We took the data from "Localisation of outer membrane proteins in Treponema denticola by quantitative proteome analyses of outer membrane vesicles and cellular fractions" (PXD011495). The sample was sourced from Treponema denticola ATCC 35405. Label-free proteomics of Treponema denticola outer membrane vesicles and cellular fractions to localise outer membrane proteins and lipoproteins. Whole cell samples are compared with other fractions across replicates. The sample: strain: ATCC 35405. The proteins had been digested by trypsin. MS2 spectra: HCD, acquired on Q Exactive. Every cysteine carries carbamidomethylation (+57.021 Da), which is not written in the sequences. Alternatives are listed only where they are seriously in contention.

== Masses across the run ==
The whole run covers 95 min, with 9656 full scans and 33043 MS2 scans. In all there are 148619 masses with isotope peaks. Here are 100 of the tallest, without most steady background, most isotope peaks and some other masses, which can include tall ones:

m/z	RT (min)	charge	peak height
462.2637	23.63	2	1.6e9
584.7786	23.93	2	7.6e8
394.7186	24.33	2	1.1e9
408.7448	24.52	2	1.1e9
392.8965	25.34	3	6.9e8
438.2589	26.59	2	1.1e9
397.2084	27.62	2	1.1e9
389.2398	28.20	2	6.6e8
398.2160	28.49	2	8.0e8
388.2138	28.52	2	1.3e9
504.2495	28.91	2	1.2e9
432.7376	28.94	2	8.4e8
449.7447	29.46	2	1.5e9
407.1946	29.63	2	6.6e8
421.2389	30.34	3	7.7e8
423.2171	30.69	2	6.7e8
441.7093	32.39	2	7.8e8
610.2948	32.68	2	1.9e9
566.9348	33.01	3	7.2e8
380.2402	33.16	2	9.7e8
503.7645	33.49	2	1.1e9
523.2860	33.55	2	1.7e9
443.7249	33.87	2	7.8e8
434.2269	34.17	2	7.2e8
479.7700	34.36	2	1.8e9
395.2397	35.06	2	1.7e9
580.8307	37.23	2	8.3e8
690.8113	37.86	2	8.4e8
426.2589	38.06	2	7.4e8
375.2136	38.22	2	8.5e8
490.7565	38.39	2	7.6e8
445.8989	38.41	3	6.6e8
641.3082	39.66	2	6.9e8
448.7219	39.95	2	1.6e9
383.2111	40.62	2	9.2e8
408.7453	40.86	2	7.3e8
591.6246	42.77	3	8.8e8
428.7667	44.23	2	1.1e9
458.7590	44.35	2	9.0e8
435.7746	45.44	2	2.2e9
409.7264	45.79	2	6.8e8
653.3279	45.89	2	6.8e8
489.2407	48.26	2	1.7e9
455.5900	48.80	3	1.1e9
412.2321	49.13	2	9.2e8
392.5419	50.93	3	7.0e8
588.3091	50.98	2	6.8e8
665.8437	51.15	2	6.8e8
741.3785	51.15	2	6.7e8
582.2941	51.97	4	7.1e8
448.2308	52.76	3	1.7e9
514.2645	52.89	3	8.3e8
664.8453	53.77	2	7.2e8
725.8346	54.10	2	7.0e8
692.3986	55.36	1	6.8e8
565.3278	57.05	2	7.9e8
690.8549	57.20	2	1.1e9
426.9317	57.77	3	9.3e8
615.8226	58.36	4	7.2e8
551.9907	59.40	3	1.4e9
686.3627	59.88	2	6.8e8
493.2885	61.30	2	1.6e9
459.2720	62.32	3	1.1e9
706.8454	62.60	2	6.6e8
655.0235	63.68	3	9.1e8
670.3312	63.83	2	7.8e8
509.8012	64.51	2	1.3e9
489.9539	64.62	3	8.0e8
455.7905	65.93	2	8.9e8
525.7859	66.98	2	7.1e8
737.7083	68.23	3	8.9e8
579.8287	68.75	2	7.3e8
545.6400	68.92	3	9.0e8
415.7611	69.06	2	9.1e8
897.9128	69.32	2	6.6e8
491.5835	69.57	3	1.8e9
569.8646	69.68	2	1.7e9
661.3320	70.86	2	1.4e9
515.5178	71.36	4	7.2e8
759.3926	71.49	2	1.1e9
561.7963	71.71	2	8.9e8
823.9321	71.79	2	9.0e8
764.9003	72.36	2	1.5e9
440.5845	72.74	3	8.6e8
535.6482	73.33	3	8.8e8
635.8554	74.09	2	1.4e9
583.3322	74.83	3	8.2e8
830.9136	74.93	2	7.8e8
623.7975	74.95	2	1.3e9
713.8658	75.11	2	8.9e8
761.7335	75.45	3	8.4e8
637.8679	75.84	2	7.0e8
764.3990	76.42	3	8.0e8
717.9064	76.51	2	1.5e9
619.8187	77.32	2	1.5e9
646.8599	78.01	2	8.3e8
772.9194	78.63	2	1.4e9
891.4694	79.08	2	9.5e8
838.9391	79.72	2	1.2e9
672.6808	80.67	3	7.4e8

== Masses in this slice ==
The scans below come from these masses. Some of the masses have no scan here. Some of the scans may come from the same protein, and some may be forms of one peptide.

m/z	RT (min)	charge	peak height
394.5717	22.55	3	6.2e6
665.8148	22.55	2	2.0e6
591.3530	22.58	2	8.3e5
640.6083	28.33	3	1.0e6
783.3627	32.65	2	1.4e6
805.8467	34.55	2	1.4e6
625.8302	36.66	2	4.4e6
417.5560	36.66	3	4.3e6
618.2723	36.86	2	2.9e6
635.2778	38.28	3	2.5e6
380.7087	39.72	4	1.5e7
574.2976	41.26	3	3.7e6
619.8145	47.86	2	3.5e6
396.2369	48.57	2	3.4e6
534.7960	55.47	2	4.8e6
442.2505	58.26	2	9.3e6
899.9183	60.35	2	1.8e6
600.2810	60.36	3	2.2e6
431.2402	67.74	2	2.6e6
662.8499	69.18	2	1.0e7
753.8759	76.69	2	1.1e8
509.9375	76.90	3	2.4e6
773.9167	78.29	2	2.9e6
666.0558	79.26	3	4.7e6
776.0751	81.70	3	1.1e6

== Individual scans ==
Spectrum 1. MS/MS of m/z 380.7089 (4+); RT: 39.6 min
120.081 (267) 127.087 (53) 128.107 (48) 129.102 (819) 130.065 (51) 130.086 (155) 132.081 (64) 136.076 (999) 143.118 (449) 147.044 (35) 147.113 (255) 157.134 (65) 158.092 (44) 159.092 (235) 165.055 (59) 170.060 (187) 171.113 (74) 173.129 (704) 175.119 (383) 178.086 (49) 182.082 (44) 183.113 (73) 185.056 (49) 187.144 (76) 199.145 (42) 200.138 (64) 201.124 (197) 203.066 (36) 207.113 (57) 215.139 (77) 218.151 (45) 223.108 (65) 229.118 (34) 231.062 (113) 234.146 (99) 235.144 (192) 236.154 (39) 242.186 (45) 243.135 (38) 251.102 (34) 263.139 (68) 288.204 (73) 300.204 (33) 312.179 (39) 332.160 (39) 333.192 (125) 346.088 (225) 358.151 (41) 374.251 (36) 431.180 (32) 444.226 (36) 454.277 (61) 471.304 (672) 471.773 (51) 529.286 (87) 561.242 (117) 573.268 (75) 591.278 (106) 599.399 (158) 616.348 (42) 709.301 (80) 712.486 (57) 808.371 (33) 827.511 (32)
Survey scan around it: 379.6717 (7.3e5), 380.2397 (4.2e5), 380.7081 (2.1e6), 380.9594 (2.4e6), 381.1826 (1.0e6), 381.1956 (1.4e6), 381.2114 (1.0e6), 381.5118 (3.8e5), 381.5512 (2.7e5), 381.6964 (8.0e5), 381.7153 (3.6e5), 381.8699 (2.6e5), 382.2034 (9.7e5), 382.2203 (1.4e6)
Fragment matches: -
Plausible peptides: no peptide assigned

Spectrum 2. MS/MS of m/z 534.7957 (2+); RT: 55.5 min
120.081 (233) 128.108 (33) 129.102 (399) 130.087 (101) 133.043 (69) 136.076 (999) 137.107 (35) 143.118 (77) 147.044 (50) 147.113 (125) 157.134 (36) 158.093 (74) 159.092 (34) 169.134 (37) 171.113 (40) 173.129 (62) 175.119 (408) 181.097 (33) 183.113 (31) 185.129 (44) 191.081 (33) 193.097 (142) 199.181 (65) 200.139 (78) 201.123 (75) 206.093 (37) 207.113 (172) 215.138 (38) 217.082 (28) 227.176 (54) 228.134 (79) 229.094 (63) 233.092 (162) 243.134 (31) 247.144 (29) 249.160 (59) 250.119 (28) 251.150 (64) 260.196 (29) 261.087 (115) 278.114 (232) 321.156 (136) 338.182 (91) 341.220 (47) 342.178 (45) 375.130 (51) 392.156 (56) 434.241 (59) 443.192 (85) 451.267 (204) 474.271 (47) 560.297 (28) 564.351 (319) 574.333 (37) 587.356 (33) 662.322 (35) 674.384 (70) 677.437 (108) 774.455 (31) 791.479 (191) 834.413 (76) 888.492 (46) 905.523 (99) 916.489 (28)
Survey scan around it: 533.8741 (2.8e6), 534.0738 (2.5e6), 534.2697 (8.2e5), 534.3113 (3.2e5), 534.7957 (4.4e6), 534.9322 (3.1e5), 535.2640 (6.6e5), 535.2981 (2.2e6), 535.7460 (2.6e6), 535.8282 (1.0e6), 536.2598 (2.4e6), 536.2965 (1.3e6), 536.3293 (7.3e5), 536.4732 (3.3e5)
Fragment matches:
* 136.076 = immonium Y
* 158.093 = y1-NH3
* 175.119 = y1
* 199.181 = internal II-CO
* 200.139 = internal NI-CO
* 227.176 = internal II
* 228.134 = internal NI
* 229.094 = internal NN
* 250.119 = a2
* 261.087 = b2-NH3
* 278.114 = b2
* 321.156 = y2-NH3
* 338.182 = y2
* 341.220 = internal NII
* 342.178 = internal NNI
* 375.130 = b3-NH3
* 392.156 = b3
* 434.241 = y3-NH3
* 451.267 = y3
* 564.351 = y4
* 677.437 = y5
* 774.455 = y6-NH3
* 791.479 = y6
* 888.492 = y7-NH3
* 905.523 = y7
Plausible peptides:
- YNNIILYR: 0.99
Source protein: Membrane protein, putative (TDE_0962, Q73P37)

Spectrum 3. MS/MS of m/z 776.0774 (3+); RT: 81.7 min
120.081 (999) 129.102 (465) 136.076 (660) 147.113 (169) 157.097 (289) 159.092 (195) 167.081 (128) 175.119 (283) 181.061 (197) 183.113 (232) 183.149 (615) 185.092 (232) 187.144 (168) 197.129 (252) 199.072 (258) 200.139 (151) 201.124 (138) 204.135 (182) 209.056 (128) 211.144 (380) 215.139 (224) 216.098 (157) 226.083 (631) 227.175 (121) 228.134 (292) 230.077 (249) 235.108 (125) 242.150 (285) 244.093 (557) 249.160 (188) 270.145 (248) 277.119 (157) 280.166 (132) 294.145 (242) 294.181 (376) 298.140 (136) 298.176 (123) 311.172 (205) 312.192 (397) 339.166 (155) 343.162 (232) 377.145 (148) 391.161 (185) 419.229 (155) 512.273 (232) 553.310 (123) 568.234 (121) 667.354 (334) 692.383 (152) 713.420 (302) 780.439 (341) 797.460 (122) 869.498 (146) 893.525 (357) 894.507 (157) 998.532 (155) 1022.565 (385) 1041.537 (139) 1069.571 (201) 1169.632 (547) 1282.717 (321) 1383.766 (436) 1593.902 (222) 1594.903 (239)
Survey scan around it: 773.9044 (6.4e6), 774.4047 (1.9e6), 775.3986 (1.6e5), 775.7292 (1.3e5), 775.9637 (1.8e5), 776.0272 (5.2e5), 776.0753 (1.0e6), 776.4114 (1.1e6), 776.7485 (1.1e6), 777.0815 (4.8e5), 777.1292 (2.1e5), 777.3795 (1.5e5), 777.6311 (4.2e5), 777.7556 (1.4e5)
Fragment matches:
* 120.081 = immonium F
* 129.102 = y1-H2O
* 136.076 = immonium Y
* 147.113 = y1
* 183.149 = internal PI-CO
* 187.144 = internal IT-CO
* 197.129 = internal IT-H2O
* 200.139 = internal NL-CO
* 211.144 = internal PI
* 215.139 = internal IT
* 216.098 = a2
* 226.083 = b2-H2O
* 227.175 = internal LL
* 228.134 = internal NL
* 230.077 = internal ND
* 244.093 = b2
* 277.119 = internal FE
* 294.181 = internal PIT-H2O
* 312.192 = internal PIT
* 339.166 = b3-H2O
* 343.162 = internal LND
* 377.145 = internal NDF
* 553.310 = y4
* 568.234 = b5-H2O
* 667.354 = y5
* 692.383 = y11 2+
* 780.439 = y6
* 797.460 = y13 2+
* 893.525 = y7
* 1022.565 = y8
* 1169.632 = y9
* 1282.717 = y10
* 1383.766 = y11
* 1593.902 = y13
* 1594.903 = y13 isotope
Plausible peptides:
- ENLNDFPITLFELLNSYRK: 0.99
Source protein: ABC transporter, ATP-binding protein (TDE_2561, Q73K04)

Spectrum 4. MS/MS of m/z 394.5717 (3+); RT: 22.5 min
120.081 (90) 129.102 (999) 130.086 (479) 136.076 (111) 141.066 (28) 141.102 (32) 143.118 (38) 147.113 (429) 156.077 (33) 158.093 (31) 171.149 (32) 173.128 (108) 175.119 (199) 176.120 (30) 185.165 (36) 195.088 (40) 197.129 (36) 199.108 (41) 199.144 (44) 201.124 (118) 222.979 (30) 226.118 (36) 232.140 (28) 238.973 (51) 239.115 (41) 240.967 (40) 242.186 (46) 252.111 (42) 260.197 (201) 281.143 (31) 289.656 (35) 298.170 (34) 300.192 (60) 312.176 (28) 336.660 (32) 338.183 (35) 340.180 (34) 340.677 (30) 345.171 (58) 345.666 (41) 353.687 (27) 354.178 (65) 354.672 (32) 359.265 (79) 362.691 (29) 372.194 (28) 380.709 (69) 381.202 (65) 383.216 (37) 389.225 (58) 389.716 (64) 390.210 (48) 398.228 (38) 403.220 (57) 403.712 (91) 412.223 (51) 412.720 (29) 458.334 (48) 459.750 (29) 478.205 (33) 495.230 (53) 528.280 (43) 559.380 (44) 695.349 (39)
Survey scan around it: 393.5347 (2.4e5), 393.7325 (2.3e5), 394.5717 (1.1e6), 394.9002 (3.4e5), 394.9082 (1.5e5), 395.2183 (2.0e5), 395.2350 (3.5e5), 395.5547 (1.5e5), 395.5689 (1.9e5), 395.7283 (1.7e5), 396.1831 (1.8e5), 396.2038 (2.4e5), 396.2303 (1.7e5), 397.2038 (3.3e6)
Fragment matches:
* 129.102 = b2 2+
* 130.086 = y1-NH3
* 147.113 = y1
* 171.149 = internal VV-CO
* 173.128 = internal TV-CO
* 199.144 = internal VV
* 201.124 = internal TV
* 239.115 = internal HT
* 242.186 = y2-H2O
* 252.111 = internal NH
* 260.197 = y2
* 300.192 = internal TVV
* 338.183 = internal HTV
* 353.687 = b6-H2O 2+
* 354.178 = b6-NH3 2+
* 359.265 = y3
* 362.691 = b6 2+
* 403.220 = b7-H2O 2+
* 403.712 = b7-NH3 2+
* 412.223 = b7 2+
* 458.334 = y4
* 495.230 = internal KDNH
* 559.380 = y5
Plausible peptides:
- KKDNHTVVLK: 0.99
Source protein: Sulfatase-modifying factor enzyme-like domain-containing protein (TDE_2101, Q73KW6)

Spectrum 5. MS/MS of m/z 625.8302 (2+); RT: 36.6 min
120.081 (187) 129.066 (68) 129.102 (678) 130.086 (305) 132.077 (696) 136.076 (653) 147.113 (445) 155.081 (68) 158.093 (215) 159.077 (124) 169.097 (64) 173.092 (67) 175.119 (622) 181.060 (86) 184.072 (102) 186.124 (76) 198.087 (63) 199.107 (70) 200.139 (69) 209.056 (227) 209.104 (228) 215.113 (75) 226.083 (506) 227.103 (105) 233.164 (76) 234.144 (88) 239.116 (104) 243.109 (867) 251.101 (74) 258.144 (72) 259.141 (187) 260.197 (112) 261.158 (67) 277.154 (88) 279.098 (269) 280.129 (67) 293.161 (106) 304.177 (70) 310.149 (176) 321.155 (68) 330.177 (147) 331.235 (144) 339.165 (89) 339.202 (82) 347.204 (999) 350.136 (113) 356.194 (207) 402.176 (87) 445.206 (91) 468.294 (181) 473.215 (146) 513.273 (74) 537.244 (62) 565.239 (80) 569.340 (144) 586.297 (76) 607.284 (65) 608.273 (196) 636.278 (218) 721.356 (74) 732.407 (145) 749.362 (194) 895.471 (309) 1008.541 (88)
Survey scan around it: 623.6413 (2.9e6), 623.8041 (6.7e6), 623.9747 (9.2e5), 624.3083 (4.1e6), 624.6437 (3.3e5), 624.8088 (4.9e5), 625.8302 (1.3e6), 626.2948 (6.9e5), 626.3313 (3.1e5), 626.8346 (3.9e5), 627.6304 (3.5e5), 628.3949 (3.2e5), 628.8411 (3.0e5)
Fragment matches:
* 129.102 = y1-H2O
* 130.086 = y1-NH3
* 136.076 = immonium Y
* 147.113 = y1
* 215.113 = a2
* 226.083 = b2-NH3
* 243.109 = b2
* 260.197 = y2
* 310.149 = internal THA
* 331.235 = y3
* 339.165 = b3-NH3
* 356.194 = b3
* 402.176 = internal YTH
* 468.294 = y4
* 473.215 = internal YTHA
* 565.239 = internal YYTH
* 569.340 = y5
* 732.407 = y6
* 895.471 = y7
* 1008.541 = y8
Plausible peptides:
- NQIYYTHALK: 0.99
Source protein: Oligopeptide/dipeptide ABC transporter, permease protein (TDE_1275, Q73N80)

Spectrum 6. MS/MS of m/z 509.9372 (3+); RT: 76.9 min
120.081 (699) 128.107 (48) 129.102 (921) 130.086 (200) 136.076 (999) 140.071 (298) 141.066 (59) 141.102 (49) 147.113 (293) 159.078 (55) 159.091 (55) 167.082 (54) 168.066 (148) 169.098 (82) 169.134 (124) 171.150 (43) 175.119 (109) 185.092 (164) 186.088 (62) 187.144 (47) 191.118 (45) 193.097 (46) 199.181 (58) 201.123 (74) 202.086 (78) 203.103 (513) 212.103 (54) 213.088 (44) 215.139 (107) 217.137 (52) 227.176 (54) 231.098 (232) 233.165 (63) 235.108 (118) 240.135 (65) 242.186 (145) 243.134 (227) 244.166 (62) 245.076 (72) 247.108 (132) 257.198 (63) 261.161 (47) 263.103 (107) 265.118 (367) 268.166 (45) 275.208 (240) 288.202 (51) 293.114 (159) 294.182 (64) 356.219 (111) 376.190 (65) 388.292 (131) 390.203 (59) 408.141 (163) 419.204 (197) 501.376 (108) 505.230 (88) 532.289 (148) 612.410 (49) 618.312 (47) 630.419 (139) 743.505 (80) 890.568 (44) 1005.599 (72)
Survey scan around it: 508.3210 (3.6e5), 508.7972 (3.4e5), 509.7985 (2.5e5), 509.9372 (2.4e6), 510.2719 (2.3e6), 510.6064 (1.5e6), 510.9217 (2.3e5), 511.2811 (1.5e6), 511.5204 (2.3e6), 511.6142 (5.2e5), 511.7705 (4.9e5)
Fragment matches:
* 120.081 = immonium F
* 129.102 = y1-H2O
* 130.086 = y1-NH3
* 136.076 = immonium Y
* 147.113 = y1
* 199.181 = internal LL-CO
* 203.103 = a2
* 213.088 = b2-H2O
* 215.139 = internal LE-CO
* 227.176 = internal LL
* 231.098 = b2
* 233.165 = internal FL-CO
* 235.108 = internal DF-CO
* 242.186 = internal LK
* 243.134 = internal LE
* 245.076 = internal ED
* 257.198 = y2-H2O
* 261.161 = internal FL
* 263.103 = internal DF
* 265.118 = internal EY-CO
* 275.208 = y2
* 293.114 = internal EY
* 356.219 = internal LEL
* 388.292 = y3
* 390.203 = internal FLE
* 408.141 = internal YED
* 501.376 = y4
* 505.230 = internal EDFL
* 612.410 = y5-H2O
* 630.419 = y5
* 743.505 = y6
* 890.568 = y7
* 1005.599 = y8
Plausible peptides:
- TEYEDFLELLKK: 0.99
Source protein: Pentapeptide repeat family protein (TDE_1228, Q73NC7)

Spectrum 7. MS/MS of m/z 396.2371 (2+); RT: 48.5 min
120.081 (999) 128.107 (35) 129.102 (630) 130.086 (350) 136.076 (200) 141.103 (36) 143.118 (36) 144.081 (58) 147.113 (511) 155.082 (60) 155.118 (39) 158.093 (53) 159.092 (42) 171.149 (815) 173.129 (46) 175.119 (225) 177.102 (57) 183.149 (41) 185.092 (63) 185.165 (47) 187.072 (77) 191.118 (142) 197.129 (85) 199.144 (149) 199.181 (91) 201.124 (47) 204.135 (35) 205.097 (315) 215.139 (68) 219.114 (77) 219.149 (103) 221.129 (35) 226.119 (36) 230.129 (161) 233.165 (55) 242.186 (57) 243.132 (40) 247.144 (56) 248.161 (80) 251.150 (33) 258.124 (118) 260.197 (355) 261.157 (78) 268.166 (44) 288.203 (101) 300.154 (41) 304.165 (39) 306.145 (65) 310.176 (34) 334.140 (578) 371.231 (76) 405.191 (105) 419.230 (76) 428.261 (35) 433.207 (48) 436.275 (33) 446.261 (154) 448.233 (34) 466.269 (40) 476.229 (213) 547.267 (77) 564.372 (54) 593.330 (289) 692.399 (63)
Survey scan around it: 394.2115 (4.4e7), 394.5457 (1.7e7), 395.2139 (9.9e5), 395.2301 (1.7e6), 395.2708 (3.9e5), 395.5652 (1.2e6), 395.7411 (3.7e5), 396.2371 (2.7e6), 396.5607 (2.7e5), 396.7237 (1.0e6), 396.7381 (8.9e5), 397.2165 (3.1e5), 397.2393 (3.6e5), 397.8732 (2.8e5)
Fragment matches:
* 120.081 = immonium F
* 129.102 = y1-H2O
* 130.086 = y1-NH3
* 147.113 = y1
* 171.149 = a2
* 177.102 = internal FG-CO
* 187.072 = internal GE
* 199.144 = b2
* 205.097 = internal FG
* 215.139 = internal EI-CO
* 219.149 = internal VF-CO
* 242.186 = y2-H2O
* 243.132 = internal EI
* 247.144 = internal VF
* 260.197 = y2
* 300.154 = internal GEI
* 304.165 = internal VFG
* 334.140 = internal FGE
* 371.231 = y3-H2O
* 433.207 = internal VFGE
* 446.261 = y4
* 593.330 = y5
* 692.399 = y6
Plausible peptides:
- VVFGEIK: 0.85
Source protein: ABC transporter, ATP-binding/permease protein (TDE_2007, Q73L58)

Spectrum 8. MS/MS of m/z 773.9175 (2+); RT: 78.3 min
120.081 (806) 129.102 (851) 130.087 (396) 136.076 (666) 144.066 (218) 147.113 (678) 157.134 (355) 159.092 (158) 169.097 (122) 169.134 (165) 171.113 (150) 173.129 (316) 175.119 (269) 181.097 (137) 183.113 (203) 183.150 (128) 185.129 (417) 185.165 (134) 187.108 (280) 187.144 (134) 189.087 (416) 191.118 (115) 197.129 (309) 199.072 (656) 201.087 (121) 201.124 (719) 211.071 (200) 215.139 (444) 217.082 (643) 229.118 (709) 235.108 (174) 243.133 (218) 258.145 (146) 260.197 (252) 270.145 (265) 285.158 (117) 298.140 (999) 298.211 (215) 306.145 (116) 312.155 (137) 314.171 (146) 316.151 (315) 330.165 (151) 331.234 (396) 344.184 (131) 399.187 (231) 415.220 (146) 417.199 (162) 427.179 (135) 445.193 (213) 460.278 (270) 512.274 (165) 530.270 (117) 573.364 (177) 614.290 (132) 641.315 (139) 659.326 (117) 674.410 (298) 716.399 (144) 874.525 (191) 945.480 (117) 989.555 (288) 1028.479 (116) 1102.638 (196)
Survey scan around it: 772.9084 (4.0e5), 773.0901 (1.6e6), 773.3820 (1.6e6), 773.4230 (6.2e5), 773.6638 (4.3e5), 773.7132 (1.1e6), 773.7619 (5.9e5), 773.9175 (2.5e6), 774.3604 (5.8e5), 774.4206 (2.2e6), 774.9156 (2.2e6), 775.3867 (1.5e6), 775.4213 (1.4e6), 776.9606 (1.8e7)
Fragment matches:
* 129.102 = y1-H2O
* 130.087 = y1-NH3
* 147.113 = y1
* 189.087 = a2
* 199.072 = b2-H2O
* 217.082 = b2
* 260.197 = y2
* 298.140 = b3-H2O
* 312.155 = internal TVE-H2O
* 314.171 = internal LEA
* 316.151 = b3
* 330.165 = internal TVE
* 331.234 = y3
* 344.184 = internal TLE
* 415.220 = internal TLEA
* 417.199 = a4
* 427.179 = b4-H2O
* 445.193 = b4
* 460.278 = y4
* 573.364 = y5
* 674.410 = y6
* 716.399 = y13 2+
* 874.525 = y8
* 989.555 = y9
* 1102.638 = y10
Plausible peptides:
- DTVELDSLTLEALK: 0.99
Source protein: Guanylate cyclase domain-containing protein (TDE_1174, Q73NH8)

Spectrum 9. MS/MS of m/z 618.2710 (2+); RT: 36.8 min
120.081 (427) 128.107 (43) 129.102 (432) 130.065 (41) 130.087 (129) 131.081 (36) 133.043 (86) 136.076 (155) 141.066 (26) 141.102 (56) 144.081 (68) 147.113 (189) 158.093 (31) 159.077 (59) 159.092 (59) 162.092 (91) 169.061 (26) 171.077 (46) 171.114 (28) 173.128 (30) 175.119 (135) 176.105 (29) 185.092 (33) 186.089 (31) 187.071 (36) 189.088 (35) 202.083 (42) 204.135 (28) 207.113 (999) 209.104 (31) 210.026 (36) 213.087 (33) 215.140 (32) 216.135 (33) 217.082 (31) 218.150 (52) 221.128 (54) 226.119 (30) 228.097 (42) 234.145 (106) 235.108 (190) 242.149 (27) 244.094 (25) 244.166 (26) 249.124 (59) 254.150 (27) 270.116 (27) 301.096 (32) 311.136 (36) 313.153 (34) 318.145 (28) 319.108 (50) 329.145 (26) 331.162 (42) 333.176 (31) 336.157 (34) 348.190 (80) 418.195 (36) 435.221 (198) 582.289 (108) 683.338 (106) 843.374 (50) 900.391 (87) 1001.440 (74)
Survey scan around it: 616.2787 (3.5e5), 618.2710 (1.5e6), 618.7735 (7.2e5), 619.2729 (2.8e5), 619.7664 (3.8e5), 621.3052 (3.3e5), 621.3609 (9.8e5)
Fragment matches:
* 120.081 = immonium F
* 129.102 = y1-H2O
* 130.087 = y1-NH3
* 131.081 = internal TG-CO
* 133.043 = immonium C(cam)
* 141.066 = internal TG-H2O
* 147.113 = y1
* 159.077 = internal TG
* 202.083 = internal SN
* 207.113 = a2
* 216.135 = y2-H2O
* 221.128 = internal FT-CO
* 234.145 = y2
* 235.108 = b2
* 249.124 = internal FT
* 301.096 = internal TGC-H2O
* 318.145 = b3-H2O
* 319.108 = internal TGC
* 331.162 = y3-NH3
* 336.157 = b3
* 348.190 = y3
* 418.195 = y4-NH3
* 435.221 = y4
* 582.289 = y5
* 683.338 = y6
* 843.374 = y7
* 900.391 = y8
* 1001.440 = y9
Plausible peptides:
- SFTGCTFSNSK: 0.99
Source protein: Pentapeptide repeat family protein (TDE_1228, Q73NC7)

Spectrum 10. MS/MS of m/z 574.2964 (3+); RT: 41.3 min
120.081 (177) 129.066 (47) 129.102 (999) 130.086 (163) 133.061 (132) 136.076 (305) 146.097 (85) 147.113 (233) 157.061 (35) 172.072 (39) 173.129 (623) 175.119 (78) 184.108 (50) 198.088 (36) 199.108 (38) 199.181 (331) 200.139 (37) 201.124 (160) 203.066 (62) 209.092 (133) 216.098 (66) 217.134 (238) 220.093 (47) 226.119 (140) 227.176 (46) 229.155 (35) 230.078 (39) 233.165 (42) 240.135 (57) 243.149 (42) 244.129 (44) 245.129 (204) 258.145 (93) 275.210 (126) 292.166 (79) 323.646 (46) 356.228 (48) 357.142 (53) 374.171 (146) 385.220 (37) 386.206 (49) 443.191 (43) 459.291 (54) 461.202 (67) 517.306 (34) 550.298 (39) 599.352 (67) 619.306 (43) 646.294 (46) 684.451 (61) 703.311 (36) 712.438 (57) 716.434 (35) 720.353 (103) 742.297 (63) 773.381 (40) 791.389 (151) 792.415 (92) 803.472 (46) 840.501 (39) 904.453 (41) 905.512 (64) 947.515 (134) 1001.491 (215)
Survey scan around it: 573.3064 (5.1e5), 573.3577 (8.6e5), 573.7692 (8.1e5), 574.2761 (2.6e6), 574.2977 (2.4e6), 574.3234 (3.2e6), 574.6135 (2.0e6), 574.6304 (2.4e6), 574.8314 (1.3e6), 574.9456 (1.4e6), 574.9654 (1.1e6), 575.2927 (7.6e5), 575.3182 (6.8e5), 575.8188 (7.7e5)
Fragment matches:
* 129.102 = y1-H2O
* 130.086 = y1-NH3
* 136.076 = immonium Y
* 147.113 = y1
* 199.181 = a2
* 227.176 = b2
* 517.306 = y5
* 1001.491 = y10
Plausible peptides:
- LISDYKPSGDQGEAIK: 0.80
Source protein: UvrABC system protein B (uvrB, Q73MY7), if the peptide is right
Probable second peptide in the scan: SLGSSSAVNVVK, charge 2, m/z 574.32; its peaks: b2 201.124, b3 258.145, y4 459.291, y7 716.434, y10 947.515

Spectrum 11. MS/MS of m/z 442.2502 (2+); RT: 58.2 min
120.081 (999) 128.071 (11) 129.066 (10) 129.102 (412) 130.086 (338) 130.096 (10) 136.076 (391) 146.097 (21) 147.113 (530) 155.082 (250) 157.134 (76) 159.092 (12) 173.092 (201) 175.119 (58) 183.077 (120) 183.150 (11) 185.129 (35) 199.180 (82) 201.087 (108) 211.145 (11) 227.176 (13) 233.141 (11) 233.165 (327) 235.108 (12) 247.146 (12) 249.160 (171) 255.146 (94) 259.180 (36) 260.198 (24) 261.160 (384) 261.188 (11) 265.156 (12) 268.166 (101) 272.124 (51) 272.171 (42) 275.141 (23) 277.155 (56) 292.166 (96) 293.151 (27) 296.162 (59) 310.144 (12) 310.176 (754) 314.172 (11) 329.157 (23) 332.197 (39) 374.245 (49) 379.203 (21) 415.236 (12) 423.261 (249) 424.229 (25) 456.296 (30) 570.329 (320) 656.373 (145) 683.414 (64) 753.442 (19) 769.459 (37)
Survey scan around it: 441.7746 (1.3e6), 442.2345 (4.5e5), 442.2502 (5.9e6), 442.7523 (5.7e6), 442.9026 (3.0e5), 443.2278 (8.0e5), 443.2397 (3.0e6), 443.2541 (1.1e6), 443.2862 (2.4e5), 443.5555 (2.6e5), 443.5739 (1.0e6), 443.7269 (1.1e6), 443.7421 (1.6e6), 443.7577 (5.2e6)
Fragment matches:
* 120.081 = immonium F
* 129.102 = y1-H2O
* 130.086 = y1-NH3
* 136.076 = immonium Y
* 147.113 = y1
* 157.134 = internal AI-CO
* 173.092 = a2
* 183.077 = b2-H2O
* 185.129 = internal AI
* 201.087 = b2
* 233.165 = internal IF-CO
* 261.160 = internal IF
* 277.155 = y4-NH3 2+
* 292.166 = y2-H2O
* 293.151 = y2-NH3
* 296.162 = b3-H2O
* 310.176 = y2
* 314.172 = b3
* 332.197 = internal AIF
* 374.245 = internal IFL
* 423.261 = y3
* 570.329 = y4
* 683.414 = y5
Plausible peptides:
- EAIFLYK: 0.98
Source protein: Guanylate cyclase domain-containing protein (TDE_1174, Q73NH8)

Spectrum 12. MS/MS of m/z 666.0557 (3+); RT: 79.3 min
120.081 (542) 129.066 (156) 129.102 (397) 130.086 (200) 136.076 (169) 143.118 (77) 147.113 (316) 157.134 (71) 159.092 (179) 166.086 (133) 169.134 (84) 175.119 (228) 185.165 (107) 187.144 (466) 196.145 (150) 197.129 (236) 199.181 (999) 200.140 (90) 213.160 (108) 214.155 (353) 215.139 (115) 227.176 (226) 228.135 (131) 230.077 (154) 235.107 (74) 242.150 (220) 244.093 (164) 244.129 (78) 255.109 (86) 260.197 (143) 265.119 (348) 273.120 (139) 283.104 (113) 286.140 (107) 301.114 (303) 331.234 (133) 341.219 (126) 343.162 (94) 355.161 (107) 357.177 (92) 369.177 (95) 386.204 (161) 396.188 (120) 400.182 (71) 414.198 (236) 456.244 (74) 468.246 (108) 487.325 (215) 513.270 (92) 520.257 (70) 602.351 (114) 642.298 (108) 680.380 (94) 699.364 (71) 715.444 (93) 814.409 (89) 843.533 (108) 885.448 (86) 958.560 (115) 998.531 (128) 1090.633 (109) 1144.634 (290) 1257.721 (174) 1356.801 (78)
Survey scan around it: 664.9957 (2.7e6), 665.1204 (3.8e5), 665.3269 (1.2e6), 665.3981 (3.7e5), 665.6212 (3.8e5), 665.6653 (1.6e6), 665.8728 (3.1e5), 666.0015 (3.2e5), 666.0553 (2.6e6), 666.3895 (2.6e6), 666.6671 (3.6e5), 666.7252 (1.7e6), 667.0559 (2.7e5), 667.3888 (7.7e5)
Fragment matches:
* 129.102 = y1-H2O
* 130.086 = y1-NH3
* 147.113 = y1
* 159.092 = immonium W
* 199.181 = a2
* 227.176 = b2
* 228.135 = internal GVA
* 230.077 = internal GDG
* 242.150 = internal GAL
* 244.093 = internal DGA
* 260.197 = y2
* 286.140 = internal LGD
* 301.114 = internal GDGA
* 331.234 = y3
* 341.219 = internal GALV
* 343.162 = internal LGDG
* 357.177 = internal DGAL
* 456.244 = b5
* 487.325 = y5
* 602.351 = y6
* 715.444 = y7
* 843.533 = y8
* 958.560 = y9
* 1144.634 = y10
* 1257.721 = y11
* 1356.801 = y12
Plausible peptides:
- LLGDGALVIWDKLDGVAIK: 0.99
Source protein: Guanylate cyclase domain-containing protein (TDE_1174, Q73NH8)

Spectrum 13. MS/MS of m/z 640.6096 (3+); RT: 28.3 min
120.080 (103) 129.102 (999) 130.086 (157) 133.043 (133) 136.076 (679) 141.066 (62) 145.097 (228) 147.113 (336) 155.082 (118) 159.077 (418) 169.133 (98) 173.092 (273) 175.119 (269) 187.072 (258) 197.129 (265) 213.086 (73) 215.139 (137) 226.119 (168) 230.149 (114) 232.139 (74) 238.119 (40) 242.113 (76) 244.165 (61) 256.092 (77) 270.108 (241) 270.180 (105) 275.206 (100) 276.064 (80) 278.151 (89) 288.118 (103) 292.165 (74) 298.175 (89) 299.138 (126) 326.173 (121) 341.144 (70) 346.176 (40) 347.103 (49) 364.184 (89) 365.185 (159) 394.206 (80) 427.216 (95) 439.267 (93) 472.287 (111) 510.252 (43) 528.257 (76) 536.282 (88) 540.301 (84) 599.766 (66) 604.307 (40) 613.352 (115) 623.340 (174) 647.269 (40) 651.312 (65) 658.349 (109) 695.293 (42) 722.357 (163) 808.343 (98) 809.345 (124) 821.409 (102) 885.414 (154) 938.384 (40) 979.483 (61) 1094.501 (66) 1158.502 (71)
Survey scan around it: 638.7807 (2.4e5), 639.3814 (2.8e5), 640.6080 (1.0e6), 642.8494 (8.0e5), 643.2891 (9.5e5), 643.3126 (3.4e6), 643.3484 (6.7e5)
Fragment matches:
* 129.102 = y1-H2O
* 130.086 = y1-NH3
* 133.043 = immonium C(cam)
* 136.076 = immonium Y
* 147.113 = y1
* 159.077 = a2
* 187.072 = b2
* 270.108 = b3-H2O
* 275.206 = y2
* 288.118 = b3
* 341.144 = b4-H2O
* 347.103 = internal ACD
* 472.287 = y4-CH4SO
* 536.282 = y4
* 651.312 = y5
* 658.349 = y6-CH4SO
* 695.293 = y12 2+
* 722.357 = y6
* 808.343 = y15-NH3 2+
* 821.409 = y7-CH4SO
* 885.414 = y7
* 979.483 = y9-CH4SO
* 1158.502 = y10
Plausible peptides:
- DATATAACDSAYADM(ox)NKK: 0.99
Source protein: Sulfatase-modifying factor enzyme-like domain-containing protein (TDE_2101, Q73KW6)

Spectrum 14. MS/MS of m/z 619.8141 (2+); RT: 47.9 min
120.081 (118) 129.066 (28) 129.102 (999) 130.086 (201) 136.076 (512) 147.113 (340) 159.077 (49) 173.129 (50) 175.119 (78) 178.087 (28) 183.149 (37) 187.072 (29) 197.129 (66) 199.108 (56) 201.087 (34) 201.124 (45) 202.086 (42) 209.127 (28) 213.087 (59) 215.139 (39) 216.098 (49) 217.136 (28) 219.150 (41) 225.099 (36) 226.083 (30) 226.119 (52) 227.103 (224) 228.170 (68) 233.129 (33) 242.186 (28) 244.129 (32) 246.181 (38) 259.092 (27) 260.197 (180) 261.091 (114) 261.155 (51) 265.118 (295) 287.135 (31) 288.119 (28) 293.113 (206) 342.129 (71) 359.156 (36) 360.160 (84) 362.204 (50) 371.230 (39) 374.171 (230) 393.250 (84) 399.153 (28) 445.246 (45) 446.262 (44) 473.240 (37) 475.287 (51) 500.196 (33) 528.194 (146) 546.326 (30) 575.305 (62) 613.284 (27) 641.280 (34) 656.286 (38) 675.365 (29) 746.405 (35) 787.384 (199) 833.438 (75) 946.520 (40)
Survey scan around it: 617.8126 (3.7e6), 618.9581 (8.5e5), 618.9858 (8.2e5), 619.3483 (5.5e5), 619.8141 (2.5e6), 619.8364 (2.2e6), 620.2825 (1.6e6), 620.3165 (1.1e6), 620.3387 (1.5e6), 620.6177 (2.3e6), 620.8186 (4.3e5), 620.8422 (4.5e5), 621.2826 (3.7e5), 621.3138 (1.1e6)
Fragment matches:
* 129.102 = y1-H2O
* 130.086 = y1-NH3
* 136.076 = immonium Y
* 147.113 = y1
* 242.186 = y2-H2O
* 260.197 = y2
* 265.118 = a2
* 287.135 = internal ASQ
* 288.119 = internal SAE
* 293.113 = b2
* 359.156 = internal SAEA
* 371.230 = y3-NH3
* 475.287 = y4
* 546.326 = y5
* 675.365 = y6
* 746.405 = y7
* 833.438 = y8
* 946.520 = y9
Plausible peptides:
- YEISAEASQLK: 0.90
Source protein: Guanylate cyclase domain-containing protein (TDE_1174, Q73NH8)

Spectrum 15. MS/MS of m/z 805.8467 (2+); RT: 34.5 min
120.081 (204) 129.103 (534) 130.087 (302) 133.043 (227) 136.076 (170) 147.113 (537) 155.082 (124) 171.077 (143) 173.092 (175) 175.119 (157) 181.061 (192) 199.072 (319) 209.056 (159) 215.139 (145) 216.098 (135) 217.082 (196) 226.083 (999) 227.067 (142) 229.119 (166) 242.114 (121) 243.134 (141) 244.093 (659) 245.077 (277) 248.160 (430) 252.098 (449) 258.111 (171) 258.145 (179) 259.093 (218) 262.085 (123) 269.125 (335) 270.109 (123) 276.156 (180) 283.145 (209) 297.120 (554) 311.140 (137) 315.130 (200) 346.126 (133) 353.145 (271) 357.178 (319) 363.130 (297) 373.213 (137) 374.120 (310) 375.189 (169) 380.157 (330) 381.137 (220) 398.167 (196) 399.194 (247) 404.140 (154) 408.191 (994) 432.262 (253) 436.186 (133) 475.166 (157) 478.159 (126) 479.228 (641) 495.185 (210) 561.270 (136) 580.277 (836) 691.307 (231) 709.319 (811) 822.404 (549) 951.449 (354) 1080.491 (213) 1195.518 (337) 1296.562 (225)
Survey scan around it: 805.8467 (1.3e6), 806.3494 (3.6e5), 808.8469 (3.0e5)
Fragment matches:
* 129.103 = y1-H2O
* 130.087 = y1-NH3
* 133.043 = immonium C(cam)
* 147.113 = y1
* 155.082 = internal AT-H2O
* 173.092 = internal AT
* 199.072 = internal TD-H2O
* 215.139 = internal EI-CO
* 216.098 = a2
* 217.082 = internal TD
* 226.083 = b2-H2O
* 227.067 = b2-NH3
* 243.134 = internal EI
* 244.093 = b2
* 245.077 = internal DE
* 248.160 = y2
* 259.093 = internal EE
* 262.085 = internal CT
* 297.120 = b3-H2O
* 315.130 = b3
* 346.126 = internal TDE
* 374.120 = internal DEE
* 398.167 = b4-H2O
* 408.191 = y3
* 475.166 = internal TDEE
* 479.228 = y4
* 580.277 = y5
* 691.307 = y6-H2O
* 709.319 = y6
* 822.404 = y7
* 951.449 = y8
* 1080.491 = y9
* 1195.518 = y10
* 1296.562 = y11
Plausible peptides:
- ENATDEEIETACTK: 0.99
Source protein: ABC transporter, ATP-binding/permease protein (TDE_2007, Q73L58)

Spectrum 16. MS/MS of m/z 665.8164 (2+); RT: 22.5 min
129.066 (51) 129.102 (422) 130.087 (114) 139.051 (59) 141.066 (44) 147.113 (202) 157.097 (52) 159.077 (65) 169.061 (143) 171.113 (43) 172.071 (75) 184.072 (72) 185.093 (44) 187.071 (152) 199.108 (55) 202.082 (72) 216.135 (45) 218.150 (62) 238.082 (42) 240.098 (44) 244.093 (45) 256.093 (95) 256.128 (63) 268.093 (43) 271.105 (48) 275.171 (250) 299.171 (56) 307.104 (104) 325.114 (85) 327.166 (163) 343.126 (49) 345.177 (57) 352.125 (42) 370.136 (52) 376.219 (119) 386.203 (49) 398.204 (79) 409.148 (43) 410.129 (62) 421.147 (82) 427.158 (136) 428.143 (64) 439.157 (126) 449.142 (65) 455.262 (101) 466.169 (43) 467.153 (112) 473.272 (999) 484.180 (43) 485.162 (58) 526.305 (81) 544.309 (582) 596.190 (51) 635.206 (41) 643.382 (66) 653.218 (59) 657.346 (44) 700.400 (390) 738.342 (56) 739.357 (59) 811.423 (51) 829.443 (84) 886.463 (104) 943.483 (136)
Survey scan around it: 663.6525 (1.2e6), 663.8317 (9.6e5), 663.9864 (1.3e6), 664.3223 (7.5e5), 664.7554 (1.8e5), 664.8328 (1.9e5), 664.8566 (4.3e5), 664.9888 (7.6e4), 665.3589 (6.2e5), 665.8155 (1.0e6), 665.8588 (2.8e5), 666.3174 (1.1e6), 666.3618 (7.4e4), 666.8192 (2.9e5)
Fragment matches:
* 129.066 = internal GA
* 129.102 = y1-H2O
* 130.087 = y1-NH3
* 147.113 = y1
* 157.097 = internal GV
* 159.077 = a2
* 169.061 = b2-H2O
* 171.113 = internal VA
* 172.071 = internal NG
* 184.072 = internal SN-H2O
* 187.071 = b2
* 199.108 = internal PT
* 202.082 = internal SN
* 218.150 = y2
* 244.093 = internal GGE
* 256.093 = b3-H2O
* 256.128 = internal PTG
* 275.171 = y3
* 327.166 = internal APTG
* 370.136 = b4-H2O
* 376.219 = y4
* 427.158 = b5-H2O
* 428.143 = b5-NH3
* 455.262 = y5-H2O
* 473.272 = y5
* 484.180 = b6-H2O
* 485.162 = b6-NH3
* 544.309 = y6
* 643.382 = y7
* 700.400 = y8
* 829.443 = y9
* 886.463 = y10
* 943.483 = y11
Plausible peptides:
- EGSNGGEGVAPTGAK: 0.99
Source protein: Sulfatase-modifying factor enzyme-like domain-containing protein (TDE_2101, Q73KW6)

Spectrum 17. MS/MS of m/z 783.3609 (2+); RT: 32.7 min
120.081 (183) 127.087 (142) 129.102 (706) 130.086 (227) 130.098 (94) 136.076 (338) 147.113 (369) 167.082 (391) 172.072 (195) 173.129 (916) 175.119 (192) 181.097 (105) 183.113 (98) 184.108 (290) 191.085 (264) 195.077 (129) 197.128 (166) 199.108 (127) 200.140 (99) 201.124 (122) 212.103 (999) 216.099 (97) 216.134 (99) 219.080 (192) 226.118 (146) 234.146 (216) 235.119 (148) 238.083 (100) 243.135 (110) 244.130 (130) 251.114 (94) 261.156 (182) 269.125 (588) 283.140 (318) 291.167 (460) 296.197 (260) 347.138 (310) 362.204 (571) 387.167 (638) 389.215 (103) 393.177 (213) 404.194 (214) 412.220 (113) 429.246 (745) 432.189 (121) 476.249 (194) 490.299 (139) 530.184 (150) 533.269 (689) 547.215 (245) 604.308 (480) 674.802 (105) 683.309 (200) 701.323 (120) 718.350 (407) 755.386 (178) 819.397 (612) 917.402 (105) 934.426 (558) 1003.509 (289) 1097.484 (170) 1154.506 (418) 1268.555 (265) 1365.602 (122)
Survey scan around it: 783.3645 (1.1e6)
Fragment matches:
* 129.102 = y1-H2O
* 130.086 = y1-NH3
* 136.076 = immonium Y
* 147.113 = y1
* 172.072 = internal NG
* 173.129 = a2
* 183.113 = b2-H2O
* 184.108 = internal PN-CO
* 201.124 = b2
* 212.103 = internal PN
* 216.099 = internal TN
* 216.134 = y2-H2O
* 234.146 = y2
* 269.125 = internal PNG
* 291.167 = y3
* 362.204 = y4
* 412.220 = b4
* 432.189 = internal PNGY
* 476.249 = y5
* 533.269 = y6
* 547.215 = internal PNGYD
* 604.308 = y7
* 683.309 = y14 2+
* 701.323 = y8-NH3
* 718.350 = y8
* 819.397 = y9
* 917.402 = y10-NH3
* 934.426 = y10
* 1097.484 = y11
* 1154.506 = y12
* 1268.555 = y13
* 1365.602 = y14
Plausible peptides:
- SLPNGYDTNAGNAGSK: 0.99
Source protein: ABC transporter, ATP-binding/permease protein (TDE_2007, Q73L58)

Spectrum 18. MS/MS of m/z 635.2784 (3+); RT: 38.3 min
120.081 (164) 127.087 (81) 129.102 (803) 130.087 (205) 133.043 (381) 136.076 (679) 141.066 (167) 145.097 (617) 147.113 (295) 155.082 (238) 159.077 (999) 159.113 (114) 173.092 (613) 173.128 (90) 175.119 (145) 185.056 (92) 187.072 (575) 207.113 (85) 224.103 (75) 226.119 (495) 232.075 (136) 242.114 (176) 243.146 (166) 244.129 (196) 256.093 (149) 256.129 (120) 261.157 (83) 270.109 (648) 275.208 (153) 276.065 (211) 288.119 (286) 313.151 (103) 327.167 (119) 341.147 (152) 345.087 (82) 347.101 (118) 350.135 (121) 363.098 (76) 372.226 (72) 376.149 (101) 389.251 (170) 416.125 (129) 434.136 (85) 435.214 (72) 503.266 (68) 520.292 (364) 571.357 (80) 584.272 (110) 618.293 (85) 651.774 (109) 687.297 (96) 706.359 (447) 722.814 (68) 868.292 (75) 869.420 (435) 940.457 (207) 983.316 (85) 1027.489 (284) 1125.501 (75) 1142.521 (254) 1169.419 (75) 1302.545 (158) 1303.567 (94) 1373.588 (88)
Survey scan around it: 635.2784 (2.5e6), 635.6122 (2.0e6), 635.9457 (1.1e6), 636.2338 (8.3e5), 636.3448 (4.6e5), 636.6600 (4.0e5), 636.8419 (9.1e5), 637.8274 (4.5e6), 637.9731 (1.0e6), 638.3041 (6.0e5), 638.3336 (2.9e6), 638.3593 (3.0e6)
Relative to scan 13, the neutral mass is about 15.99 Da lighter. Shared peaks include that scan's b2, b3, y1 and y2. Shifted by that mass, divided by the ion's charge: that scan's y4 to 520.292, y6 to 706.359, y7 to 869.420, y10 to 1142.521, y12 2+ to 687.297.
Fragment matches:
* 129.102 = y1-H2O
* 130.087 = y1-NH3
* 133.043 = immonium C(cam)
* 136.076 = immonium Y
* 145.097 = internal AT-CO
* 147.113 = y1
* 155.082 = internal AT-H2O
* 159.077 = a2
* 173.092 = internal AT
* 187.072 = b2
* 226.119 = internal ATA-H2O
* 232.075 = internal AC
* 243.146 = internal NK
* 244.129 = internal ATA
* 270.109 = b3-H2O
* 275.208 = y2
* 276.065 = internal CD
* 288.119 = b3
* 341.147 = b4-H2O
* 345.087 = internal CDS-H2O
* 347.101 = internal ACD
* 350.135 = internal YAD
* 363.098 = internal CDS
* 372.226 = y3-NH3
* 389.251 = y3
* 434.136 = internal ACDS
* 435.214 = y7 2+
* 503.266 = y4-NH3
* 520.292 = y4
* 584.272 = b7-H2O
* 618.293 = y5-NH3
* 651.774 = y11 2+
* 687.297 = y12 2+
* 706.359 = y6
* 722.814 = y13 2+
* 869.420 = y7
* 940.457 = y8
* 1027.489 = y9
* 1142.521 = y10
* 1302.545 = y11
* 1373.588 = y12
Plausible peptides:
- DATATAACDSAYADMNKK: 0.99
Source protein: Sulfatase-modifying factor enzyme-like domain-containing protein (TDE_2101, Q73KW6)

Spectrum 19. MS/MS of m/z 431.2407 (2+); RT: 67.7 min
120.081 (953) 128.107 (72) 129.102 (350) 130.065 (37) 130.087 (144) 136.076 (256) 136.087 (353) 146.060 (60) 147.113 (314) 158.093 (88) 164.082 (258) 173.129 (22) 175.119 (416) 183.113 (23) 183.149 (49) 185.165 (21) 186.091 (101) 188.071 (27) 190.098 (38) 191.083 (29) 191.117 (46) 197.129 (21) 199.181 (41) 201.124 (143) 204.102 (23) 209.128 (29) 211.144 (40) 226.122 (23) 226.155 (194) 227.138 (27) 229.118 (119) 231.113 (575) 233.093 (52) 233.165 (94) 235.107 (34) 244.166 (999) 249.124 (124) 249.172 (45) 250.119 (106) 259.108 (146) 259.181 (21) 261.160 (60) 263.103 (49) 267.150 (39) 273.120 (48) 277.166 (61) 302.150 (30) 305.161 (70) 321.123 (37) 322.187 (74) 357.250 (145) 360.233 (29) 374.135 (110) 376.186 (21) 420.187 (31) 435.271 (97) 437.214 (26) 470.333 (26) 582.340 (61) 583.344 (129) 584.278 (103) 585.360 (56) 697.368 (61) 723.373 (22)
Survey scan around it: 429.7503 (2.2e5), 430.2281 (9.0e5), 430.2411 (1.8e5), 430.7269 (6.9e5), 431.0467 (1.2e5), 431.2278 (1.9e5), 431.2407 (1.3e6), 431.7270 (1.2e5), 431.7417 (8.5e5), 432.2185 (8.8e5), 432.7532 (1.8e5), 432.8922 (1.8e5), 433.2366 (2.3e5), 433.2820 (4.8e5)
Fragment matches:
* 120.081 = immonium F
* 129.102 = y1-H2O
* 130.087 = y1-NH3
* 147.113 = y1
* 226.155 = y2-H2O
* 227.138 = y2-NH3
* 244.166 = y2
* 249.124 = a2
* 259.108 = b2-H2O
* 357.250 = y3
* 374.135 = b3-H2O
* 376.186 = internal FDL
* 470.333 = y4
* 585.360 = y5
Plausible peptides:
- EFDLLPK: 0.99
Source protein: Membrane protein, putative (TDE_0962, Q73P37)

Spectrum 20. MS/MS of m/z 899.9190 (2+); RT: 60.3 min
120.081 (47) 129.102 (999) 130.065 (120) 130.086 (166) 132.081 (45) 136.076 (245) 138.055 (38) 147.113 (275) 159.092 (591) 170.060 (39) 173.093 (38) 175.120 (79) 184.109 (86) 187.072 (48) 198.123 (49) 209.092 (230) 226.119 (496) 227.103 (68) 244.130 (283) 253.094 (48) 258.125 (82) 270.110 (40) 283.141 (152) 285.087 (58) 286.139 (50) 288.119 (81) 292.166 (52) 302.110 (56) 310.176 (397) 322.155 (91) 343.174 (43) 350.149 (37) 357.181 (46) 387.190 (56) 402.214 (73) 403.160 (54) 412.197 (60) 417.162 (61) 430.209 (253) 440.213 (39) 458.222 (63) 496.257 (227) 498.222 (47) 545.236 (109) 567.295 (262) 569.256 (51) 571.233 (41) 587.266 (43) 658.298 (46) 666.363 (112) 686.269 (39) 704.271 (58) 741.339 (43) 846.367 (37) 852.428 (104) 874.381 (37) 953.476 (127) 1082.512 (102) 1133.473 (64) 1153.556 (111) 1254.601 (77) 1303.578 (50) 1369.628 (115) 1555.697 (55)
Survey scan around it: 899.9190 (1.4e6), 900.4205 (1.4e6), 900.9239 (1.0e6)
Fragment matches:
* 129.102 = y1-H2O
* 130.086 = y1-NH3
* 136.076 = immonium Y
* 147.113 = y1
* 159.092 = immonium W
* 173.093 = internal TA
* 187.072 = internal GE
* 226.119 = b2-H2O
* 227.103 = b2-NH3
* 244.130 = b2
* 258.125 = internal AW
* 270.110 = internal DTA-H2O
* 286.139 = internal GEV
* 288.119 = internal DTA
* 292.166 = y2-H2O
* 310.176 = y2
* 322.155 = internal WY-CO
* 350.149 = internal WY
* 387.190 = internal TGEV
* 402.214 = a3
* 403.160 = internal WDT
* 412.197 = b3-H2O
* 417.162 = internal DTAE
* 430.209 = b3
* 496.257 = y3
* 545.236 = b4
* 567.295 = y4
* 666.363 = y5
* 846.367 = b7
* 852.428 = y7
* 953.476 = y8
* 1082.512 = y9
* 1133.473 = b10
* 1153.556 = y10
* 1254.601 = y11
* 1303.578 = b12
* 1369.628 = y12
* 1555.697 = y13
Plausible peptides:
- DKWDTAETGEVAWYK: 0.99
Source protein: Sulfatase-modifying factor enzyme-like domain-containing protein (TDE_2101, Q73KW6)

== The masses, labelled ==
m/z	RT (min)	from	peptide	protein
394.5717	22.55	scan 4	KKDNHTVVLK	Sulfatase-modifying factor enzyme-like domain-containing protein (Q73KW6)
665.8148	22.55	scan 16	EGSNGGEGVAPTGAK	Sulfatase-modifying factor enzyme-like domain-containing protein (Q73KW6)
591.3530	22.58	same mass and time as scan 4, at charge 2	KKDNHTVVLK	Sulfatase-modifying factor enzyme-like domain-containing protein (Q73KW6)
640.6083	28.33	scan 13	DATATAACDSAYADM(ox)NKK	Sulfatase-modifying factor enzyme-like domain-containing protein (Q73KW6)
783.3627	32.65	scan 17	SLPNGYDTNAGNAGSK	ABC transporter, ATP-binding/permease protein (Q73L58)
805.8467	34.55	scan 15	ENATDEEIETACTK	ABC transporter, ATP-binding/permease protein (Q73L58)
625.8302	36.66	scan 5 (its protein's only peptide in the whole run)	NQIYYTHALK	Oligopeptide/dipeptide ABC transporter, permease protein (Q73N80) (rests on one peptide)
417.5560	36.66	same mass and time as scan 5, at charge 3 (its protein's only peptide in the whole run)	NQIYYTHALK	Oligopeptide/dipeptide ABC transporter, permease protein (Q73N80) (rests on one peptide)
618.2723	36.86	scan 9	SFTGCTFSNSK	Pentapeptide repeat family protein (Q73NC7)
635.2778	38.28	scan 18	DATATAACDSAYADMNKK	Sulfatase-modifying factor enzyme-like domain-containing protein (Q73KW6)
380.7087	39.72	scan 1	not assigned	-
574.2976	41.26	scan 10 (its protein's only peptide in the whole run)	LISDYKPSGDQGEAIK (uncertain)	uvrB, if the peptide is right (rests on one peptide)
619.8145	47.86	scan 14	YEISAEASQLK	Guanylate cyclase domain-containing protein (Q73NH8)
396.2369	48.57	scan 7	VVFGEIK	ABC transporter, ATP-binding/permease protein (Q73L58)
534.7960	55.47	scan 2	YNNIILYR	Membrane protein, putative (Q73P37)
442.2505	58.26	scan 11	EAIFLYK	Guanylate cyclase domain-containing protein (Q73NH8)
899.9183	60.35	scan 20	DKWDTAETGEVAWYK	Sulfatase-modifying factor enzyme-like domain-containing protein (Q73KW6)
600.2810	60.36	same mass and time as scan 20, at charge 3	DKWDTAETGEVAWYK	Sulfatase-modifying factor enzyme-like domain-containing protein (Q73KW6)
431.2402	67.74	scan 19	EFDLLPK	Membrane protein, putative (Q73P37)
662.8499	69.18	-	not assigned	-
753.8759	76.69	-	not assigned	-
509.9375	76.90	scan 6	TEYEDFLELLKK	Pentapeptide repeat family protein (Q73NC7)
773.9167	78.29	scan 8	DTVELDSLTLEALK	Guanylate cyclase domain-containing protein (Q73NH8)
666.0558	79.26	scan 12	LLGDGALVIWDKLDGVAIK	Guanylate cyclase domain-containing protein (Q73NH8)
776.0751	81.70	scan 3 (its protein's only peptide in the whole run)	ENLNDFPITLFELLNSYRK	ABC transporter, ATP-binding protein (Q73K04) (rests on one peptide)

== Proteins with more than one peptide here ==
- Scans 2 and 19: 2 peptides of Membrane protein, putative (TDE_0962, Q73P37). These scans cover residues 140-147 and 627-633 of its 636 residues.
- Scans 4, 13, 16, 18 and 20: 4 peptides of Sulfatase-modifying factor enzyme-like domain-containing protein (TDE_2101, Q73KW6). These scans cover residues 131-145, 178-205 and 248-262 of its 356 residues.
- Scans 6 and 9: 2 peptides of Pentapeptide repeat family protein (TDE_1228, Q73NC7). These scans cover residues 8-19 and 42-52 of its 175 residues.
- Scans 7, 15 and 17: 3 peptides of ABC transporter, ATP-binding/permease protein (TDE_2007, Q73L58). These scans cover residues 298-304, 437-450 and 459-474 of its 580 residues.
- Scans 8, 11, 12 and 14: 4 peptides of Guanylate cyclase domain-containing protein (TDE_1174, Q73NH8). These scans cover residues 17-30, 98-116, 154-164 and 226-232 of its 249 residues.